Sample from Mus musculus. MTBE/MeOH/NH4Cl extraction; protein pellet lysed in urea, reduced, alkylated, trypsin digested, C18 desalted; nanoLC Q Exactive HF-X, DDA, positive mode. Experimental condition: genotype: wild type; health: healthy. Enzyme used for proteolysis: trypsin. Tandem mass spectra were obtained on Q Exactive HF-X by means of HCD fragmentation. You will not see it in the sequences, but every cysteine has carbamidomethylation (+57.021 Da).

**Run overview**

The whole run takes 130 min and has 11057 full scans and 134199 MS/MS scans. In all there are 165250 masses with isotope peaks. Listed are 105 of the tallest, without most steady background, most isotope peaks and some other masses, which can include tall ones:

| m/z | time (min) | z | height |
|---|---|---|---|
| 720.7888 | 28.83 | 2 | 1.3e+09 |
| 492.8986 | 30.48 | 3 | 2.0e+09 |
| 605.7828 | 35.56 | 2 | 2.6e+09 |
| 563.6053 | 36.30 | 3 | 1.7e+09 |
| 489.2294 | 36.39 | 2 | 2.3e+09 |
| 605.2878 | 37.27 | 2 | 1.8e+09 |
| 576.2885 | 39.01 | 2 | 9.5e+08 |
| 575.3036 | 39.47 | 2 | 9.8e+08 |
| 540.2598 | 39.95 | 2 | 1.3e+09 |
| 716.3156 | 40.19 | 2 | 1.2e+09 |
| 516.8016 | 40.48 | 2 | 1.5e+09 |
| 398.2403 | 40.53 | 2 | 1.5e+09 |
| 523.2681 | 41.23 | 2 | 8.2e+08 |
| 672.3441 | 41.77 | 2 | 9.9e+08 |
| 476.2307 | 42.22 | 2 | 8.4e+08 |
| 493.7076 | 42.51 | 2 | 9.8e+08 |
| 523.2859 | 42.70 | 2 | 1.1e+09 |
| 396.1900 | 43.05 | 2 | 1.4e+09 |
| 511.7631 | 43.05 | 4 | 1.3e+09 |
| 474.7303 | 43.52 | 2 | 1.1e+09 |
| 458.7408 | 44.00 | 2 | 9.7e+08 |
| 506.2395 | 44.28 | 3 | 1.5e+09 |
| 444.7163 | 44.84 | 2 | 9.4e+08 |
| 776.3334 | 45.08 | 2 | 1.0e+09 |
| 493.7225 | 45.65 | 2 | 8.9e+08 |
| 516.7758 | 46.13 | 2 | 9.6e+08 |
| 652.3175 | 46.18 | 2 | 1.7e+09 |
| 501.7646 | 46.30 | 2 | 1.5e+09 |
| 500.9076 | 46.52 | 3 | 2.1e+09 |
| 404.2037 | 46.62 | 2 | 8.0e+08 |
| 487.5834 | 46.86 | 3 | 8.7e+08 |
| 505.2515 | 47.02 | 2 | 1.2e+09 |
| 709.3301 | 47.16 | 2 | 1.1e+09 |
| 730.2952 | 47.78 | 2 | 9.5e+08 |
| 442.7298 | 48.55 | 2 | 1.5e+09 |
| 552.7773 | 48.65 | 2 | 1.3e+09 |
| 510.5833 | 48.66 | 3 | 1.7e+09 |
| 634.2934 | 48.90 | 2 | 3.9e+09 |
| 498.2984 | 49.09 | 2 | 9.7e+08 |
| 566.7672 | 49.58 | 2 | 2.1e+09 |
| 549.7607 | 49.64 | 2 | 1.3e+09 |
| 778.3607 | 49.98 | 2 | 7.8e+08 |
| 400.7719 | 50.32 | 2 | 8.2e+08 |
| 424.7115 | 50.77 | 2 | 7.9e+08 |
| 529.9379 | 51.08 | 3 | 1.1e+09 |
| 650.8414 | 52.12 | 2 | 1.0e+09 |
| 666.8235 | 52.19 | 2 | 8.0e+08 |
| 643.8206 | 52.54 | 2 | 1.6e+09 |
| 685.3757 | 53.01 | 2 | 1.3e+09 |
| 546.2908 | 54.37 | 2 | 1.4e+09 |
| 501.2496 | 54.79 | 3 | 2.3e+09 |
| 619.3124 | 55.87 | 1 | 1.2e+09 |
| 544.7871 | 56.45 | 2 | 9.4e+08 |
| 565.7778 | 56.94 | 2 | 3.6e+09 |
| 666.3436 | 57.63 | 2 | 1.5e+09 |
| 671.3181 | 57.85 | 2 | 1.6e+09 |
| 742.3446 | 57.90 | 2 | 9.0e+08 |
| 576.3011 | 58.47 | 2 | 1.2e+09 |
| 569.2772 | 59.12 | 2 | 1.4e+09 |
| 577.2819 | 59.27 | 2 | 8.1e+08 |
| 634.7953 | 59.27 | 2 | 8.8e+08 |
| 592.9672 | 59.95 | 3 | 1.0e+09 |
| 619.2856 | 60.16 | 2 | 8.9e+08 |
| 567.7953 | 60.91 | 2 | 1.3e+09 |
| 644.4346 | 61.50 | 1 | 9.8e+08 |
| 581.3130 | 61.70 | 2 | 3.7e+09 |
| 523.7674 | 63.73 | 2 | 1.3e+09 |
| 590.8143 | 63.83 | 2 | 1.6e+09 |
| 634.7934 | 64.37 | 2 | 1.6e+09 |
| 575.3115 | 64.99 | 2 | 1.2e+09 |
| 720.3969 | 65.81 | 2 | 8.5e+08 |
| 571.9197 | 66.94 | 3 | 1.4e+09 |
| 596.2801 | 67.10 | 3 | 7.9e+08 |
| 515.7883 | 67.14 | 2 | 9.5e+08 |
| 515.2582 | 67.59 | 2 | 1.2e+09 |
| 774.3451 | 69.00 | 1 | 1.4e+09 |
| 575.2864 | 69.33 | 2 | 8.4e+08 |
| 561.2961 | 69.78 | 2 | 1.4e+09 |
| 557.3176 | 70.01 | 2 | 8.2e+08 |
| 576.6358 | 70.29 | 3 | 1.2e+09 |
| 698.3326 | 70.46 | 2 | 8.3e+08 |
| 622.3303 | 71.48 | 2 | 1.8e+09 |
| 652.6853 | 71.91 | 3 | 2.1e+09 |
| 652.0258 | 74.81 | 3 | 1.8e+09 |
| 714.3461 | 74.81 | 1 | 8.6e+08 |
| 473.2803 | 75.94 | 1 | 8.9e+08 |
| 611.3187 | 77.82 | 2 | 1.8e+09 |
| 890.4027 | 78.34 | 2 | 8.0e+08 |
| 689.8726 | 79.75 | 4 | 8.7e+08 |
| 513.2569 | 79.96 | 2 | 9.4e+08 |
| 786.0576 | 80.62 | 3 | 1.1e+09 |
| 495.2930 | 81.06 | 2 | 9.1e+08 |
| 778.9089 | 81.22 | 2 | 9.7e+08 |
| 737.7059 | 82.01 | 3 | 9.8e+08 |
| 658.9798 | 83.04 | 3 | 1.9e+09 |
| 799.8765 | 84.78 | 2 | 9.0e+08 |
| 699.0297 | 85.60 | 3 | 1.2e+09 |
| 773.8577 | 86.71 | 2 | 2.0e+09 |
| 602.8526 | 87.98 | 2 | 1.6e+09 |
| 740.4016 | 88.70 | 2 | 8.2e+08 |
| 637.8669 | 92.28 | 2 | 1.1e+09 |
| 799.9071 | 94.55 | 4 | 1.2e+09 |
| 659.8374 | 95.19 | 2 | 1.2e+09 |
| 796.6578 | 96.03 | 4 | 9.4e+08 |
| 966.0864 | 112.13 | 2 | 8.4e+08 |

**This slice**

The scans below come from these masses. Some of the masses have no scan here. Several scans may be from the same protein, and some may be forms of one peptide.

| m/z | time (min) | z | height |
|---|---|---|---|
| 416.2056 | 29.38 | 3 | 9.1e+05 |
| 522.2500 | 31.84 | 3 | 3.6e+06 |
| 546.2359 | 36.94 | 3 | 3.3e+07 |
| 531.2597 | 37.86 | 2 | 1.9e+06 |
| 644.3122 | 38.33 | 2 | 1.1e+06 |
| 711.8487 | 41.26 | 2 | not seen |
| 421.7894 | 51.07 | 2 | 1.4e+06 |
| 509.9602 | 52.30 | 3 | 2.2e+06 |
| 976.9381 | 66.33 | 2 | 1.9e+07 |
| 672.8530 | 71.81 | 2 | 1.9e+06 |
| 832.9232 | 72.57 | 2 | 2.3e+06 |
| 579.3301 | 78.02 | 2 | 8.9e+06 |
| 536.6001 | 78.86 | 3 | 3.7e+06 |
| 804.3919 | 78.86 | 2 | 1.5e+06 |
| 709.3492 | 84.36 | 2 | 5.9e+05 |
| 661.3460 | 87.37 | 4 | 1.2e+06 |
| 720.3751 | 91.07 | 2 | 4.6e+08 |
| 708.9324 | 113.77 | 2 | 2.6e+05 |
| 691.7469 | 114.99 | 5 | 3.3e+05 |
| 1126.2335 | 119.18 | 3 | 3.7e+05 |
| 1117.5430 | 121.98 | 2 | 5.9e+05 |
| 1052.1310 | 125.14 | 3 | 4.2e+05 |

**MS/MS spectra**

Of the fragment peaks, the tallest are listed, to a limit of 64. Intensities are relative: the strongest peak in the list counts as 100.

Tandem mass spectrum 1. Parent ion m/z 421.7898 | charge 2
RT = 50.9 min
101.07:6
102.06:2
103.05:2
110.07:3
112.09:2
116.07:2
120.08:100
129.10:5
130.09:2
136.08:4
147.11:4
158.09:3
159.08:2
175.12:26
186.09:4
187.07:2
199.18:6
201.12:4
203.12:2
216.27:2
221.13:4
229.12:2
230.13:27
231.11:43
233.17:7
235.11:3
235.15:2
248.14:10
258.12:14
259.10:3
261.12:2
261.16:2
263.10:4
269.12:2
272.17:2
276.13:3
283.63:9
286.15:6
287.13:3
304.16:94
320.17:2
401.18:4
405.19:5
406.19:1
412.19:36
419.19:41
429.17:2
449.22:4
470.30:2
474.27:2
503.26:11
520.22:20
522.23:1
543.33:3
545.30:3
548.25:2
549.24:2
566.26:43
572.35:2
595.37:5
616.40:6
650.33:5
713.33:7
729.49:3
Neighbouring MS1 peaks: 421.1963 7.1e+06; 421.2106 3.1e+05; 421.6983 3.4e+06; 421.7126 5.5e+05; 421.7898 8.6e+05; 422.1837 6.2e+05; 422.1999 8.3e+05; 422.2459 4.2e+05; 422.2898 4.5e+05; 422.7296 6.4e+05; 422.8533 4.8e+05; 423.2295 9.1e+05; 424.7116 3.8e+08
Explained peaks:
mz,ion
616.40,y5
199.18,a2
129.10,y1-H2O
147.11,y1
729.49,y6
470.30,b4
130.09,y1-NH3
Call: IIKDILK
Estimated confidence: very likely, 90%

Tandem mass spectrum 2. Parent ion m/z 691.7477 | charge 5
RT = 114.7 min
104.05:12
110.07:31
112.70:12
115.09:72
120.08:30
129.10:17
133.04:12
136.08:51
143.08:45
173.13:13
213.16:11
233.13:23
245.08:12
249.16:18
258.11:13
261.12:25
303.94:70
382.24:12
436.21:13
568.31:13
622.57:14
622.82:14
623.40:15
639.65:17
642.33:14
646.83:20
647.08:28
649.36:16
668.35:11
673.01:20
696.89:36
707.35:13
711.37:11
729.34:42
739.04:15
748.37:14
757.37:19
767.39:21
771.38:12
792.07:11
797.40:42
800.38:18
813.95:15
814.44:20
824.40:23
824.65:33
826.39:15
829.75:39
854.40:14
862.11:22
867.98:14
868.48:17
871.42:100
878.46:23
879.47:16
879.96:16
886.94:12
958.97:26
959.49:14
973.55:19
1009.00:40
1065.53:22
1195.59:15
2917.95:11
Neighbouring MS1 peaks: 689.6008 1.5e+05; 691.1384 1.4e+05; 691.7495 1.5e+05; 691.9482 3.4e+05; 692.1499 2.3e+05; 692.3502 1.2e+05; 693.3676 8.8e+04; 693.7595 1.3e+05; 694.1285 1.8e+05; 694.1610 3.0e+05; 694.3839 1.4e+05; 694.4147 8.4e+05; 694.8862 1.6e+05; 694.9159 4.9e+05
Explained peaks:
mz,ion
871.42,b8
115.09,a2
136.08,imm. Y
143.08,b2
797.40,y20^3+
1009.00,y17^2+
829.75,y21^3+
696.89,y12^2+
110.07,imm. H
120.08,imm. F
261.12,internal-PY
878.46,y15^2+
233.13,internal-PY-CO
862.11,y22^3+
1065.53,b10
673.01,y17^3+
757.37,b7
813.95,y14^2+
1195.59,y20^2+
623.40,y5
854.40,b8-NH3
258.11,b3
436.21,b8^2+
568.31,internal-PPPYL
382.24,y3
133.04,imm. C(cam)
245.08,internal-DE
Call: AADEEKINPPPYLTCESFPHAVDHILQHLL
Estimated confidence: very likely, 90%

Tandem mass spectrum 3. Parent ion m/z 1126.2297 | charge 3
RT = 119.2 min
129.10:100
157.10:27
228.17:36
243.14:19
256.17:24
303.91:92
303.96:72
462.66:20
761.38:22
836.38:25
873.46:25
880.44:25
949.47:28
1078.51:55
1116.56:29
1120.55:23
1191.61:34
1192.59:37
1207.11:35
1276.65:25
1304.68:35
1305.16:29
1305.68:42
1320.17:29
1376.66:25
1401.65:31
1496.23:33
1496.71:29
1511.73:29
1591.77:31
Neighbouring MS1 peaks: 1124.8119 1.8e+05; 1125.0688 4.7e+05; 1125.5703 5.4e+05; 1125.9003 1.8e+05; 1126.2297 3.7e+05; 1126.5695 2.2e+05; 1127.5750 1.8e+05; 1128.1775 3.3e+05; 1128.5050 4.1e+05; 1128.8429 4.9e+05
Explained peaks: none
Call: not identified

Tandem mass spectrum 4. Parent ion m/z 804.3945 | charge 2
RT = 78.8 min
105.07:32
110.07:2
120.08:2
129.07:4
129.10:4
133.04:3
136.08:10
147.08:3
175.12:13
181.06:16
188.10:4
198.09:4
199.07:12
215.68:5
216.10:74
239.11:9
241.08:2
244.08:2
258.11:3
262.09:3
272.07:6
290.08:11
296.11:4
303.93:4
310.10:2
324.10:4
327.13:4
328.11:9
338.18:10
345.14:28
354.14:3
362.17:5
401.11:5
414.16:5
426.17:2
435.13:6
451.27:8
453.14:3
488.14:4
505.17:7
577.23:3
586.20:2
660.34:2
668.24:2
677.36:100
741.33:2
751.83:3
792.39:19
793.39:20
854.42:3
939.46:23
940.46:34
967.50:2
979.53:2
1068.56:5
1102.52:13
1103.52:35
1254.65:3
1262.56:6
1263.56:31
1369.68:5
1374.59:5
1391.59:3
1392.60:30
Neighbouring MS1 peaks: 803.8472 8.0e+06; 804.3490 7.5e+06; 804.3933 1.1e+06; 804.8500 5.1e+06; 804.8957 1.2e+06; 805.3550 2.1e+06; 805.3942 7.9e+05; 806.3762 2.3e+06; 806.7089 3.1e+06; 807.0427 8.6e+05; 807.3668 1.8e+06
Explained peaks:
mz,ion
175.12,y1
239.11,b2
1068.56,y9
1369.68,y12
854.42,y7
354.14,b3
1254.65,y11
120.08,imm. F
741.33,y6
110.07,imm. H
967.50,y8
Call: THDSVTILMFNSSR
Estimated confidence: very likely, 90%
Another precursor seems to contribute: SQECYFDPELYR (2+), giving b2 216.10, y2 338.18, b3 345.14, y3 451.27, b4 505.17, b5 668.24, y5 677.36, y6 792.39, y7 939.46, y8 1102.52, y9 1262.56, y10 1391.59

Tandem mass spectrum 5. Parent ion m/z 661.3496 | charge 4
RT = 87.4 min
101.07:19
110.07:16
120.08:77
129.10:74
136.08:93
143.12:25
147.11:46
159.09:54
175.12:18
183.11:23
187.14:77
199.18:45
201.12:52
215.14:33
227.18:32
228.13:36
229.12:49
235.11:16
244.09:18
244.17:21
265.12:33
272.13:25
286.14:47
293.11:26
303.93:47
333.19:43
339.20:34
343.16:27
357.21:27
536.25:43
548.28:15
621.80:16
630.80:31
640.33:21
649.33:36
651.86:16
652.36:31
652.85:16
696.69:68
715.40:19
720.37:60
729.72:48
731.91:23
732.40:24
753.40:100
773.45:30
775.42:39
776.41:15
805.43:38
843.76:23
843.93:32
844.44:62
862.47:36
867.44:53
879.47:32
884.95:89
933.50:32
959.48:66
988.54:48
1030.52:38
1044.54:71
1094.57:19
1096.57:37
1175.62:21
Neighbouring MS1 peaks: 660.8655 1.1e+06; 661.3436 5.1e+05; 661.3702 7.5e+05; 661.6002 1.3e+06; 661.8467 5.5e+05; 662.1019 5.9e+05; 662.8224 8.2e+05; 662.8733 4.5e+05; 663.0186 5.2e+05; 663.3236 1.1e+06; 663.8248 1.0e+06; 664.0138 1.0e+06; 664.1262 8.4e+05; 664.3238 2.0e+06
Explained peaks:
mz,ion
753.40,y19^3+
136.08,imm. Y
120.08,imm. F
1044.54,y17^2+
696.69,y17^3+
959.48,y15^2+
867.44,b9-H2O
201.12,a2
229.12,b2
729.72,y18^3+
286.14,b3
775.42,y12^2+
805.43,y21^3+
228.13,internal-GVA
933.50,y7
879.47,y14^2+
343.16,internal-DGVA
272.13,internal-DGV
843.76,y22^3+
731.91,y11^2+
175.12,y1
110.07,imm. H
Call: IDGVAVGLCAHSPYLRPFTLHYR
Estimated confidence: near certain, 99%

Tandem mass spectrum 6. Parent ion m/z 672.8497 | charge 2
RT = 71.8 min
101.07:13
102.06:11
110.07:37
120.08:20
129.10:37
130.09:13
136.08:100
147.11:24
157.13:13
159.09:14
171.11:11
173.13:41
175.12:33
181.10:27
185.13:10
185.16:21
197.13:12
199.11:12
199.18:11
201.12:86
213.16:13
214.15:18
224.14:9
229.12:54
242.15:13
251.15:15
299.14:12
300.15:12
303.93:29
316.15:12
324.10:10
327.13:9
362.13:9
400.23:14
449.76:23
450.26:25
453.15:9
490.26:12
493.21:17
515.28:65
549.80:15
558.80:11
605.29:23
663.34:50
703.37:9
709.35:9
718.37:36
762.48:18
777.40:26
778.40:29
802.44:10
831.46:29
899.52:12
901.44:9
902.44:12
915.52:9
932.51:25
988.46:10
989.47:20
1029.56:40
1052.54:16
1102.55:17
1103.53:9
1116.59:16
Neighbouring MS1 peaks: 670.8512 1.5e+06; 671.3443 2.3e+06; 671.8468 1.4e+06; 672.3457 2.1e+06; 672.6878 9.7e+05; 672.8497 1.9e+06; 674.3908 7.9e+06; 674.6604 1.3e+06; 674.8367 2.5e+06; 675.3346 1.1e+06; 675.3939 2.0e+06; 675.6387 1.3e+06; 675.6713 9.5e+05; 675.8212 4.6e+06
Explained peaks:
mz,ion
201.12,a2
515.28,y10^2+
229.12,b2
1029.56,y10
129.10,y1-H2O
718.37,y7
831.46,y8
932.51,y9
147.11,y1
605.29,y6
1116.59,y11
549.80,y11-H2O^2+
130.09,y1-NH3
316.15,b3
490.26,y5
558.80,y11^2+
Call: DLSPTLLDNSAAK
Estimated confidence: very likely, 90%

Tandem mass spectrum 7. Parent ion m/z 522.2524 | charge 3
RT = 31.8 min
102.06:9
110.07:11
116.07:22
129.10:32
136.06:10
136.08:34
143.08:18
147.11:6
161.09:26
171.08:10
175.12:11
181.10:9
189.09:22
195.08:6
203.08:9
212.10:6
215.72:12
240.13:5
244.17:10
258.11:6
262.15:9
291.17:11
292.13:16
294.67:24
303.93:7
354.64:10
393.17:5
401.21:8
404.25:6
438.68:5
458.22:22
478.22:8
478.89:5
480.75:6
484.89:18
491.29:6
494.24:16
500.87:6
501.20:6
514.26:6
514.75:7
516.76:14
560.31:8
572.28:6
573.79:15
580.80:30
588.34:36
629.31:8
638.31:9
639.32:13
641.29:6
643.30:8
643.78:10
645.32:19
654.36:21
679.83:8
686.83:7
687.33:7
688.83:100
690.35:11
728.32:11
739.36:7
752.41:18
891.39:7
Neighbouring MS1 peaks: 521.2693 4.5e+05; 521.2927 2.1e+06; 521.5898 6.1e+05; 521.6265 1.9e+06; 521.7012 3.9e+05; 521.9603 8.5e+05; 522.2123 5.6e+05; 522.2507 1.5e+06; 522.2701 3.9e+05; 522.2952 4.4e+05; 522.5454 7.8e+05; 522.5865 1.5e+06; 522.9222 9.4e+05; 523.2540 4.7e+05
Explained peaks:
mz,ion
688.83,y12^2+
580.80,y10^2+
161.09,a2
189.09,b2
645.32,y11^2+
494.24,y4
516.76,y9^2+
175.12,y1
171.08,b2-H2O
643.78,b12-NH3^2+
102.06,imm. E
262.15,y2
643.30,b12-H2O^2+
679.83,y12-H2O^2+
739.36,y13^2+
258.11,b3-H2O
572.28,y10-NH3^2+
Call: STSEQGREPVTMSR
Estimated confidence: near certain, 99%

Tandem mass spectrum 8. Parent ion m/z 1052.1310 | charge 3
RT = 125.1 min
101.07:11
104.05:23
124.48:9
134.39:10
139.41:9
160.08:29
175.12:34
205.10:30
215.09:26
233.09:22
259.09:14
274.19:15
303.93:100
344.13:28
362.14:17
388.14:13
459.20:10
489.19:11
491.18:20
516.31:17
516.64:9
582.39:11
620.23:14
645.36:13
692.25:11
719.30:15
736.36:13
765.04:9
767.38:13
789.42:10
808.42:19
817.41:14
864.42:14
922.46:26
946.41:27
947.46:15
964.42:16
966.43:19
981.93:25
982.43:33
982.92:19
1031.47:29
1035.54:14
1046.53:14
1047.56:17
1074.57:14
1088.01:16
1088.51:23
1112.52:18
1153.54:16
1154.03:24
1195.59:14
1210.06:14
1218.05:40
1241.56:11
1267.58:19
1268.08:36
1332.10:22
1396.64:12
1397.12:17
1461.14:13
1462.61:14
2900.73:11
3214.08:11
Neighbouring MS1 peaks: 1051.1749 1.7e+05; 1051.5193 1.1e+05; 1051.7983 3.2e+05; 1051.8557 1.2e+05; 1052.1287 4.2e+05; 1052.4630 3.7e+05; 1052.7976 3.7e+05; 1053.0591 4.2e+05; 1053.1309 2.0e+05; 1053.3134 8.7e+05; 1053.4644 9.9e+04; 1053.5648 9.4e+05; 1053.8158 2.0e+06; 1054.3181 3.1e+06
Explained peaks: none
Call: unassigned

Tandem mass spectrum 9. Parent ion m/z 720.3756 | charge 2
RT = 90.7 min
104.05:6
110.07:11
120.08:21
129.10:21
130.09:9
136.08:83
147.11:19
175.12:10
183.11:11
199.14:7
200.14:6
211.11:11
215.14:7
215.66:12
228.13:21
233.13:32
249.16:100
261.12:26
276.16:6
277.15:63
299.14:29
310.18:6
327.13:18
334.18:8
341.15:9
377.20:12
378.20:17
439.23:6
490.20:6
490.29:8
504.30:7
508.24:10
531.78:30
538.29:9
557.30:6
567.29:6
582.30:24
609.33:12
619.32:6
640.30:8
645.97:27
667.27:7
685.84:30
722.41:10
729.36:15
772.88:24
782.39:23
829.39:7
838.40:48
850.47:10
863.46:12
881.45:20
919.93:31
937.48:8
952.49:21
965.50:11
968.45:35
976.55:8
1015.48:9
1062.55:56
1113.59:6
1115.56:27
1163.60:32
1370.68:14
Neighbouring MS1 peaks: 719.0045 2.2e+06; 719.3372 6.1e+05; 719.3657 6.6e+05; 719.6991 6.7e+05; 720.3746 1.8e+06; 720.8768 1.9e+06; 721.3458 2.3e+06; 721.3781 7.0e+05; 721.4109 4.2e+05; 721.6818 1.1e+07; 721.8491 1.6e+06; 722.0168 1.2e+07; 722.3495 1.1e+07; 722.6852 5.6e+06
Explained peaks:
mz,ion
249.16,a2
136.08,imm. Y
277.15,b2
1062.55,y9
1163.60,y10
531.78,y9^2+
582.30,y10^2+
129.10,y1-H2O
147.11,y1
378.20,b3
609.33,y5
965.50,y8
722.41,y6
850.47,y7
341.15,internal-PDQ
130.09,y1-NH3
538.29,y4
640.30,internal-PDQLAD
215.14,internal-IT
310.18,y2
Call: YITPDQLADLYK
Estimated confidence: near certain, 99%

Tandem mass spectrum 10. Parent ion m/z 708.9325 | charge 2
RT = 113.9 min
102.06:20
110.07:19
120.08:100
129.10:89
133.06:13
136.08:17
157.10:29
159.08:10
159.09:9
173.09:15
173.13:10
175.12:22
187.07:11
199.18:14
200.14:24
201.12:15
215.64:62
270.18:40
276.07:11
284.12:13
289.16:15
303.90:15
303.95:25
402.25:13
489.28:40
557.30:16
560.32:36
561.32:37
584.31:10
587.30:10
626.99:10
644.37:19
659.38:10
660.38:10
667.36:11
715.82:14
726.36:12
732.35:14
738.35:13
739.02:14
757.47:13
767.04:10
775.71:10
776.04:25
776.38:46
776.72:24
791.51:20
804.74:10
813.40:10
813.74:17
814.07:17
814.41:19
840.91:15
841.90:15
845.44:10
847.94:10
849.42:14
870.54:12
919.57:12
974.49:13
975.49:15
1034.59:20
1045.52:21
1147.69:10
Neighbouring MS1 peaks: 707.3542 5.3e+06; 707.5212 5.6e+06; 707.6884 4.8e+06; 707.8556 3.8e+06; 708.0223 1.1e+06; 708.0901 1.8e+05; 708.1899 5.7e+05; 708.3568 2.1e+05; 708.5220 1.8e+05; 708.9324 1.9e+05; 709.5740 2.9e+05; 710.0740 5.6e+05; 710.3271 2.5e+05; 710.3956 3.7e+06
Explained peaks:
mz,ion
129.10,a1
270.18,b2
157.10,b1
1034.59,y10
791.51,y7
110.07,imm. H
919.57,y9
1147.69,y11
Call: (carb)-LLLDGAPLIAIHK
Estimated confidence: long shot, 35%
Alternative assignments: something unlisted, likely, 65%

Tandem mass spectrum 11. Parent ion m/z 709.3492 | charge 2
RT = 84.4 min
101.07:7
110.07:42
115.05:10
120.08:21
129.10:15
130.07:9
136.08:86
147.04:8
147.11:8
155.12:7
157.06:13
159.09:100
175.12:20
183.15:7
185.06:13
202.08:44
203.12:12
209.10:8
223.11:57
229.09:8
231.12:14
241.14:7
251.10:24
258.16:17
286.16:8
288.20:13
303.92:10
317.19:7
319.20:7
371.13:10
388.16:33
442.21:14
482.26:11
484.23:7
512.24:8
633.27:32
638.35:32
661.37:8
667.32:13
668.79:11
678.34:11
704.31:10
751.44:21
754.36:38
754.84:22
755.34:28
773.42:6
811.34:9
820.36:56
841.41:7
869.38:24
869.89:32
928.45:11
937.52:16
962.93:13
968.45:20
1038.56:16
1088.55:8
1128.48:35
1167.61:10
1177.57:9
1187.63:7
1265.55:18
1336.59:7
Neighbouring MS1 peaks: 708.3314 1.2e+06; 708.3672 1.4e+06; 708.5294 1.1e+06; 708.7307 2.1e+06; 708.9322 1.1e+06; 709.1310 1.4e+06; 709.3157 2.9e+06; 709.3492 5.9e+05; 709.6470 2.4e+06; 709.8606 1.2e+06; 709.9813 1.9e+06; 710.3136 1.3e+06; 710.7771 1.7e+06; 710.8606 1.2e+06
Explained peaks:
mz,ion
159.09,imm. W
136.08,imm. Y
223.11,a2
638.35,y6
251.10,b2
751.44,y7
1038.56,y9
937.52,y8
129.10,y1-H2O
482.26,y4
1167.61,y10
147.11,y1
319.20,y3
Call: SYETWIGVYTAK
Estimated confidence: very likely, 90%
Another precursor seems to contribute: SNWVMTAAHCVDSPMTYR (3+), giving y1 175.12, b2 202.08, b3 388.16, y5 667.32, y6 754.36, y7 869.38, y8 968.45, y9 1128.48, y10 1265.55

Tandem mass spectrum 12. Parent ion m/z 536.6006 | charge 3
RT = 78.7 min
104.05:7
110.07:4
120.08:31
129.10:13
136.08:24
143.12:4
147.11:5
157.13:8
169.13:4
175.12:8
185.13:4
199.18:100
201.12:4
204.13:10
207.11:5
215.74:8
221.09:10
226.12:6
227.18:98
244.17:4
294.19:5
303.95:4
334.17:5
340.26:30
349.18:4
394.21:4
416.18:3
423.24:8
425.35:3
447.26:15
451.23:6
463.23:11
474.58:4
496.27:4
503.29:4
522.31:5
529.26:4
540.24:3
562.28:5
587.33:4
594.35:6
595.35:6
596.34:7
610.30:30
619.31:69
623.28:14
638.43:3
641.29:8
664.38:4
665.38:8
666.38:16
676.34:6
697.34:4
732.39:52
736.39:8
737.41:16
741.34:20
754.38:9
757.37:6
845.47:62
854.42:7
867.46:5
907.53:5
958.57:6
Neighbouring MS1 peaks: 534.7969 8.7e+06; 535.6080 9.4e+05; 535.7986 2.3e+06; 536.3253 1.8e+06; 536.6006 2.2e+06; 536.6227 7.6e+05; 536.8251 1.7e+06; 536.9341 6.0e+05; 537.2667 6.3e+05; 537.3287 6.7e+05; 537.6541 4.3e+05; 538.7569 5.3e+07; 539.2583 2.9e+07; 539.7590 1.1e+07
The same neutral mass as scan 4, in a different charge state and at about the same time. Shared peaks include scan 4's y1, y6 and y7.
Explained peaks:
mz,ion
120.08,imm. F
610.30,y5
741.34,y6
623.28,b6-H2O
463.23,y4
221.09,b4^2+
754.38,b7
175.12,y1
641.29,b6
854.42,y7
104.05,imm. M
676.34,y12-H2O^2+
867.46,b8
349.18,y3
110.07,imm. H
540.24,b5
Call: THDSVTILMFNSSR
Estimated confidence: near certain, 99%

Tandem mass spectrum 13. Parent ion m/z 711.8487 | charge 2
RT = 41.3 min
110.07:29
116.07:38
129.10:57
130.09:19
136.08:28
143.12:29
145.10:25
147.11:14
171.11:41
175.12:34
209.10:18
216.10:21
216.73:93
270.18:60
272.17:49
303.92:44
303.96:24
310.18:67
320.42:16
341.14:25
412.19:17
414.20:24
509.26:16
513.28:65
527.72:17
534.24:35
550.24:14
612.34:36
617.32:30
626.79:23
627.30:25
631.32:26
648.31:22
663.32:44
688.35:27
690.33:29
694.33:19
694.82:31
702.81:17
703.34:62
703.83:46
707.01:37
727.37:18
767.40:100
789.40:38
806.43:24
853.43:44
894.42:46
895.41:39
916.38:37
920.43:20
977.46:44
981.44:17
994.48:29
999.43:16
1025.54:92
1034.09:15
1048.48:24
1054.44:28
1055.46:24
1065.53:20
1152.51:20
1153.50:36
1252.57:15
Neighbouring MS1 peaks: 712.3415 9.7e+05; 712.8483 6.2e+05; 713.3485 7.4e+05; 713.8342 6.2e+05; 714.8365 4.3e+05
Explained peaks:
mz,ion
310.18,y2
703.34,p-NH3^2+
270.18,b3
129.10,y1-H2O
894.42,y7
171.11,b2
1153.50,y9
143.12,a2
136.08,imm. Y
1054.44,y8
627.30,y10^2+ 13C
626.79,y10^2+
130.09,y1-NH3
527.72,y8^2+
1252.57,y10
147.11,y1
Call: AVVVCPKDEDYK
Estimated confidence: near certain, 99%

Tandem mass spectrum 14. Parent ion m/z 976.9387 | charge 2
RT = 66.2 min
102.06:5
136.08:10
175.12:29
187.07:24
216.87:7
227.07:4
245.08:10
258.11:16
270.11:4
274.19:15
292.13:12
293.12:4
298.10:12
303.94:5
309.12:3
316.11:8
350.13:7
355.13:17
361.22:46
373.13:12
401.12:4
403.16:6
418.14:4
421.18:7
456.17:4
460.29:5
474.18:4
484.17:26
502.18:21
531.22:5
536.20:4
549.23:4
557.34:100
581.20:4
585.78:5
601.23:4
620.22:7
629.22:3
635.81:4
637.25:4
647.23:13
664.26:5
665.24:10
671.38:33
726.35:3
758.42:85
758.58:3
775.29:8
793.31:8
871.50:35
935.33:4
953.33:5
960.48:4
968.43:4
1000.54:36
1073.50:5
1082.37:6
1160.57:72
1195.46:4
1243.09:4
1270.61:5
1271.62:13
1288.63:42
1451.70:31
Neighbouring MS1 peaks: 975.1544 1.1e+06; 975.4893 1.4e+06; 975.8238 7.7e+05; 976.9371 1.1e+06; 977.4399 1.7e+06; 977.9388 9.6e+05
Explained peaks:
mz,ion
557.34,y5
758.42,y7
1160.57,y10
361.22,y3
1288.63,y11
1000.54,y9
871.50,y8
671.38,y6
1451.70,y12
175.12,y1
484.17,b5-H2O
187.07,internal-DA
502.18,b5
355.13,b4-H2O
258.11,internal-AGE
274.19,y2
1271.62,y11-NH3
647.23,b6-H2O
298.10,b3-H2O
373.13,b4
292.13,internal-YQ
665.24,b6
245.08,b2
136.08,imm. Y
793.31,b7
775.29,b7-H2O
316.11,b3
350.13,internal-GEY
421.18,internal-EYQ
403.16,internal-CEI
1082.37,b9
953.33,b8
460.29,y4
531.22,internal-QCEI
102.06,a1
1270.61,y11-H2O
293.12,internal-EY
935.33,b8-H2O
1195.46,b10
637.25,a6
227.07,b2-H2O
418.14,internal-QCE
968.43,p-NH3^2+
581.20,internal-EYQC
635.81,y11-H2O^2+
726.35,y12^2+
Call: EDAGEYQCEISNPVSVR
Estimated confidence: near certain, 99%

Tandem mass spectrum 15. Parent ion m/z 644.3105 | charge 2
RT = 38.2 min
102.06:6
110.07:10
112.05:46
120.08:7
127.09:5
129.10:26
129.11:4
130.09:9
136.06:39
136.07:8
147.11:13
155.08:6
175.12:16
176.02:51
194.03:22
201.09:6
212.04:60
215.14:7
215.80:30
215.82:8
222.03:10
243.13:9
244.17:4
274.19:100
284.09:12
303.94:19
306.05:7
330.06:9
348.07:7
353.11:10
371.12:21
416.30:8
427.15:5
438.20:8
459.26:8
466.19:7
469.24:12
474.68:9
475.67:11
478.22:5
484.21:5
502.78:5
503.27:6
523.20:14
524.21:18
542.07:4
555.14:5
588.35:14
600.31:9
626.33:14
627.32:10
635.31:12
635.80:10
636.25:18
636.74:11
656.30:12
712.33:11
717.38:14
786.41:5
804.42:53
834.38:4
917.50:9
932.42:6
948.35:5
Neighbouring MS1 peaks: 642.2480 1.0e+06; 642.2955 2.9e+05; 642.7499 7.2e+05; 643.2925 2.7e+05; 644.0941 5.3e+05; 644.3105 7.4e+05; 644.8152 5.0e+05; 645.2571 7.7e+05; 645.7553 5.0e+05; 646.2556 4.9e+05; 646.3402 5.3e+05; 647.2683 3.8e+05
Explained peaks:
mz,ion
804.42,y7
129.10,y1-H2O
371.12,b4
588.35,y5
717.38,y6
147.11,y1
635.31,p-H2O^2+
284.09,b3
635.80,p-NH3^2+
353.11,b4-H2O
917.50,y8
130.09,y1-NH3
459.26,y8^2+
416.30,y3
466.19,b5-H2O
102.06,imm. E
503.27,y9^2+ 13C
502.78,y9^2+
786.41,y7-H2O
484.21,b5
129.11,imm. R
Call: N(-nh3)GESLSEGDRLK
Estimated confidence: likely, 70%
Alternative assignments: something unlisted, long shot, 30%

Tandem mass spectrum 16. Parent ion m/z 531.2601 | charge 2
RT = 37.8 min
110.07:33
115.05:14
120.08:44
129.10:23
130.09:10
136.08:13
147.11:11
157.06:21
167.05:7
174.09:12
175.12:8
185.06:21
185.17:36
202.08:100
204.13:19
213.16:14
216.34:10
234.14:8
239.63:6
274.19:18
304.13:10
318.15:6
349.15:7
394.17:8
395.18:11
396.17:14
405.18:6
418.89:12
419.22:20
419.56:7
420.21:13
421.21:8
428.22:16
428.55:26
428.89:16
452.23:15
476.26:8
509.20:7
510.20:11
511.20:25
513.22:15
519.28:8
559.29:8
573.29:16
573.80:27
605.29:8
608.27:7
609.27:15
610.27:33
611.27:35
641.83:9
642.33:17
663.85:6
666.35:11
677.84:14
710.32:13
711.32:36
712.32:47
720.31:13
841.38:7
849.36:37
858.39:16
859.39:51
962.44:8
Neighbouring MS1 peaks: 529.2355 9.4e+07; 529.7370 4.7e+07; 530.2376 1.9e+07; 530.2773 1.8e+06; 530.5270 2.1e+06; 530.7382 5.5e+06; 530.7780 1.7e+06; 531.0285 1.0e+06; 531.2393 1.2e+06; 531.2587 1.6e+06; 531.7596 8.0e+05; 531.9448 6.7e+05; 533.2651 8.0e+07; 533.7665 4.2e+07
Explained peaks:
mz,ion
849.36,y7
185.17,a2
274.19,y2
213.16,b2
720.31,y6
962.44,y8
605.29,y5
175.12,y1
Call: VLEDESDVR
Estimated confidence: very likely, 90%

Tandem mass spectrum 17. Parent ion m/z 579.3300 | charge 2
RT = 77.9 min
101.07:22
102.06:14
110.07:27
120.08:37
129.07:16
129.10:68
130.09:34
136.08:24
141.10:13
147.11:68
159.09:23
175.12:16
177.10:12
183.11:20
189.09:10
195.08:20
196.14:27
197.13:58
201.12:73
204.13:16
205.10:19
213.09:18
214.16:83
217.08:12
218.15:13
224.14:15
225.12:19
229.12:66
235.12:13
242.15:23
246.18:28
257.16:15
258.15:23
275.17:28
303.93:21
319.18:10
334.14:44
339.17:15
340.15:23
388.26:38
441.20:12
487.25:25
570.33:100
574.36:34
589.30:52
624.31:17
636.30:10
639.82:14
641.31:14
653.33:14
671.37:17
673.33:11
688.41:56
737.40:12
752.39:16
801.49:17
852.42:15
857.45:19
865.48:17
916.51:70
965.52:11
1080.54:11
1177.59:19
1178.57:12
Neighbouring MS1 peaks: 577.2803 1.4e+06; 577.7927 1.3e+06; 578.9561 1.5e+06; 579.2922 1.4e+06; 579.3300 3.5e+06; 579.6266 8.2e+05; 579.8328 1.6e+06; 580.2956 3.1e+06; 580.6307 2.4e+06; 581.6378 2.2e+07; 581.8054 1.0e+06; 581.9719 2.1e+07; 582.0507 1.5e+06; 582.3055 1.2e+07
Explained peaks:
mz,ion
570.33,p-H2O^2+
214.16,a2
916.51,y8
147.11,y1
129.10,y1-H2O
688.41,y6
388.26,y3
130.09,y1-NH3
574.36,y5
275.17,y2
258.15,y2-NH3
340.15,b3-NH3
242.15,b2
101.07,a1
225.12,b2-NH3
801.49,y7
865.48,b8-H2O
671.37,y6-NH3
752.39,b7-H2O
257.16,y2-H2O
339.17,b3-H2O
224.14,b2-H2O
653.33,b6-H2O
Call: QIDLNSVLQK
Estimated confidence: near certain, 99%
Another precursor seems to contribute: LDIDTPDIDIHGPEGK (3+), giving y2 204.13, b2 229.12, y5 487.25, y6 624.31, y8 852.42, y10 1080.54, y11 1177.59

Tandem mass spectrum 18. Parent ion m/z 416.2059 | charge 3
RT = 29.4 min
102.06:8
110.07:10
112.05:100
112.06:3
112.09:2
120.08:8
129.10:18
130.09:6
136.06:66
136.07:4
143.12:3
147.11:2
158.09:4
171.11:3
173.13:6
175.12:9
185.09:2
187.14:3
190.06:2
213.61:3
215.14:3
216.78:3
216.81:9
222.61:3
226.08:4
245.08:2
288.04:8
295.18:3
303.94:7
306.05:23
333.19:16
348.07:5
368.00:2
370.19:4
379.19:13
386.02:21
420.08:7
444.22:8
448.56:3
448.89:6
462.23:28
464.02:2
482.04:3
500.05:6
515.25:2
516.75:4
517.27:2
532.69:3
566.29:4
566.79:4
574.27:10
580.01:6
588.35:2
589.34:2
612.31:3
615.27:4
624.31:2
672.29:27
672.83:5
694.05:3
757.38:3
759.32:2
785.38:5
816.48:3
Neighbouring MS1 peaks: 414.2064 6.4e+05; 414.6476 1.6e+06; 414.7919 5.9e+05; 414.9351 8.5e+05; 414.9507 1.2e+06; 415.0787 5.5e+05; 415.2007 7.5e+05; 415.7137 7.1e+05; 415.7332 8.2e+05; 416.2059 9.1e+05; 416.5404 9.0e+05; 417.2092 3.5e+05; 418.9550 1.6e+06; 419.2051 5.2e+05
Explained peaks:
mz,ion
462.23,y4
672.29,b6
333.19,y3
574.27,y10^2+
175.12,y1
102.06,imm. E
444.22,y4-H2O
785.38,b7
615.27,b5
158.09,y1-NH3
516.75,y9^2+
757.38,a7
222.61,y4-H2O^2+
112.09,imm. R-NH3
Call: VDREDGIEGTR
Estimated confidence: near certain, 99%

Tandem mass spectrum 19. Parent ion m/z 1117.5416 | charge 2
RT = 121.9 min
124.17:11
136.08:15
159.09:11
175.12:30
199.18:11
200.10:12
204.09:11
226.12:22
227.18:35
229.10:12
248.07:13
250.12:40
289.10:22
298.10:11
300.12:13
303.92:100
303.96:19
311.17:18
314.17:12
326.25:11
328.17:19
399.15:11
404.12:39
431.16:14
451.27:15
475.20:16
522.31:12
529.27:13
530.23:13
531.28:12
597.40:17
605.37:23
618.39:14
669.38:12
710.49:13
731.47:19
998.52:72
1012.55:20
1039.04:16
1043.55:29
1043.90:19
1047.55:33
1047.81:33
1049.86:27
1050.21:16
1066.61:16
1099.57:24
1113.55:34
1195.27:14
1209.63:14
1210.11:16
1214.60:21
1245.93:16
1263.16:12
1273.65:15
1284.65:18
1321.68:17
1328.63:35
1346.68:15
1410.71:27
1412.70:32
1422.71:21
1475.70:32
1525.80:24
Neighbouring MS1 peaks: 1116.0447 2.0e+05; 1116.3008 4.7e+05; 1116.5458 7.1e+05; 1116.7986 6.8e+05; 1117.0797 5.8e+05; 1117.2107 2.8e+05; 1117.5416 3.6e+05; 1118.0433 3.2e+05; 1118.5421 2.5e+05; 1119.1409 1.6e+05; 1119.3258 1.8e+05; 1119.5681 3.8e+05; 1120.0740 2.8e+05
Explained peaks:
mz,ion
998.52,y8
1328.63,y11
227.18,b2
1113.55,y9
1475.70,y12
175.12,y1
1214.60,y10
451.27,y3
136.08,imm. Y
669.38,y5
522.31,y4
199.18,a2
159.09,imm. W
326.25,b3
Call: LLVSCWFNTDPTMFAYLR
Estimated confidence: near certain, 99%
Another precursor seems to contribute: SILLGLLLGAGQSPQPDSSLIR (2+), giving b6 597.40, b7 710.49, y9 1012.55, y12 1284.65, y15 1525.80

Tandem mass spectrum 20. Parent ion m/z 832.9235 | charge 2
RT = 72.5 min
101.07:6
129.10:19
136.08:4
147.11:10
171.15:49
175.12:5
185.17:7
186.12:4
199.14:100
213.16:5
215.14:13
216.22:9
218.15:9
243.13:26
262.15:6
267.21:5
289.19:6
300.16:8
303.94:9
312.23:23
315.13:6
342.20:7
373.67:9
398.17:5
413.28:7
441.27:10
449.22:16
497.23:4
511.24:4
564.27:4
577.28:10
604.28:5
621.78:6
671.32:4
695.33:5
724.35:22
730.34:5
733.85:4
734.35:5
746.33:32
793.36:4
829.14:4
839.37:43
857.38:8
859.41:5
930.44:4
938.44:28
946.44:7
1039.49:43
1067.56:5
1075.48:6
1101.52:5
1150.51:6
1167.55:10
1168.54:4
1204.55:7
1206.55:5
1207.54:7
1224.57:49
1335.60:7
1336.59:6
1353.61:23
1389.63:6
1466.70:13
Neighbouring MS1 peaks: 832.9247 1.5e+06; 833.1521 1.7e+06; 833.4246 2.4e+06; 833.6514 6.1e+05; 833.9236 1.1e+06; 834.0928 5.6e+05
Explained peaks:
mz,ion
199.14,b2
1224.57,y11
171.15,a2
1039.49,y9
839.37,y7
938.44,y8
243.13,internal-IE
1353.61,y12
312.23,b3
724.35,y6
129.10,y1-H2O
449.22,y4
215.14,internal-IE-CO
1466.70,y13
577.28,y5
441.27,b4
1167.55,y10
147.11,y1
218.15,y2
300.16,internal-IEG
1335.60,y12-H2O
185.17,internal-VI-CO
1207.54,y11-NH3
413.28,a4
342.20,internal-VIE
101.07,imm. Q
1336.59,y12-NH3
289.19,y3
315.13,internal-EGQ
1150.51,y10-NH3
213.16,internal-VI
1206.55,y11-H2O
734.35,y13^2+ 13C
604.28,y11-NH3^2+
511.24,y9-H2O^2+
733.85,y13^2+
Call: VVIEGQTVDFQCAAK
Estimated confidence: near certain, 99%

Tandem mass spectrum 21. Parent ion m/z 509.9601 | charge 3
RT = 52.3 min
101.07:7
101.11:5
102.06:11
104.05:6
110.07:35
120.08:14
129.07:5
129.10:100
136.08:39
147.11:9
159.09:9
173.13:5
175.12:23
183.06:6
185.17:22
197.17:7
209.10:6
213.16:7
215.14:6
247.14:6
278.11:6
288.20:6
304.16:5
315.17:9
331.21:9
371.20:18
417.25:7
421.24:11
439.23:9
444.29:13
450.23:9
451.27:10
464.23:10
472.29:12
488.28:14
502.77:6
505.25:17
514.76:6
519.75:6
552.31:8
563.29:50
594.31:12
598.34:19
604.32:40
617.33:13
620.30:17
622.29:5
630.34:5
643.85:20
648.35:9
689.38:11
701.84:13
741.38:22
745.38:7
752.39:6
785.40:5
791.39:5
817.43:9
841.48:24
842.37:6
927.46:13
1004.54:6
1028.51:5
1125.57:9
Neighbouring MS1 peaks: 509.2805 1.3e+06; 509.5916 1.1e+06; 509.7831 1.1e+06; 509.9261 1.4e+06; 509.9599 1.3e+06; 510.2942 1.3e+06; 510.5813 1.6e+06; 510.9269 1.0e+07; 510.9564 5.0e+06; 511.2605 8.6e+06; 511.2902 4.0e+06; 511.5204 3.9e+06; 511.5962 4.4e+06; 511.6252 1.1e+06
Explained peaks:
mz,ion
136.08,imm. Y
110.07,imm. H
175.12,y1
643.85,y11^2+
371.20,internal-EIQ
594.31,y10^2+
689.38,y5
102.06,imm. E
439.23,y3
817.43,y6
552.31,y4
101.07,imm. Q
101.11,a1
Call: KIVGAEIQHITYR
Estimated confidence: near certain, 99%
Another precursor seems to contribute: KYNPTWHCIVGR (3+), giving y3 331.21, y4 444.29, y5 604.32, y6 741.38, y7 927.46, y8 1028.51, y9 1125.57

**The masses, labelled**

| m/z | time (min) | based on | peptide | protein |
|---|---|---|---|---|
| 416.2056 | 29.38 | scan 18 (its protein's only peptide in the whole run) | VDREDGIEGTR | Uimc1 (rests on one peptide) |
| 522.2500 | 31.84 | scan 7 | STSEQGREPVTMSR | Cttnbp2nl |
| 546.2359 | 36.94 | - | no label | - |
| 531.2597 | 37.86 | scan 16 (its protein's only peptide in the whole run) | VLEDESDVR | Cracr2a (rests on one peptide) |
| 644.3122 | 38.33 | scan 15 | N(-nh3)GESLSEGDRLK (uncertain) | Ceacam1 (or a close relative), if the peptide is right |
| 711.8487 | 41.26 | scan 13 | AVVVCPKDEDYK | Hnrnpu |
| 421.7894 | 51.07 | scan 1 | IIKDILK | Prpf40a (or a close relative) |
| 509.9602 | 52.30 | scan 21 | KIVGAEIQHITYR | Pxdn |
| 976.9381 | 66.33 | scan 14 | EDAGEYQCEISNPVSVR | Ceacam1 |
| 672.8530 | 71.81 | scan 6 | DLSPTLLDNSAAK | Cttnbp2nl |
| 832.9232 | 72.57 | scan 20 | VVIEGQTVDFQCAAK | Pxdn |
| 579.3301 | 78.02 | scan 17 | QIDLNSVLQK | Rnaset2b |
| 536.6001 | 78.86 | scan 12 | THDSVTILMFNSSR | Nudt14 |
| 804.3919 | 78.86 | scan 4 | THDSVTILMFNSSR | Nudt14 |
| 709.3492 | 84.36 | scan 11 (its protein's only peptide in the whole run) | SYETWIGVYTAK | Epdr1 (rests on one peptide) |
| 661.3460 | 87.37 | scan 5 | IDGVAVGLCAHSPYLRPFTLHYR | Nudt14 |
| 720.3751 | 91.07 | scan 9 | YITPDQLADLYK | Eno1 |
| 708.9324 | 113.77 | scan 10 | (carb)-LLLDGAPLIAIHK (only a guess) | Hdhd2, if the peptide is right |
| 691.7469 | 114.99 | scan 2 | AADEEKINPPPYLTCESFPHAVDHILQHLL | Hdhd2 |
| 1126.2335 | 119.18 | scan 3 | no label | - |
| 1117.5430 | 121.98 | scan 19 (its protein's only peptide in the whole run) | LLVSCWFNTDPTMFAYLR | Pld4 (rests on one peptide) |
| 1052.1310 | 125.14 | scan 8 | no label | - |

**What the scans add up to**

- Scans 4, 5 and 12: 2 peptides of Uridine diphosphate glucose pyrophosphatase NUDT14 (Nudt14, Q9D142). These scans cover residues 4-26 and 39-52 of its 222 residues.
- Scans 6 and 7: 2 peptides of CTTNBP2 N-terminal-like protein (Cttnbp2nl, Q99LJ0). These scans cover residues 285-298 and 486-498 of its 638 residues.
- Scans 20 and 21: 2 peptides of Peroxidasin homolog (Pxdn, Q3UQ28). These scans cover residues 440-454 and 1017-1029 of its 1475 residues.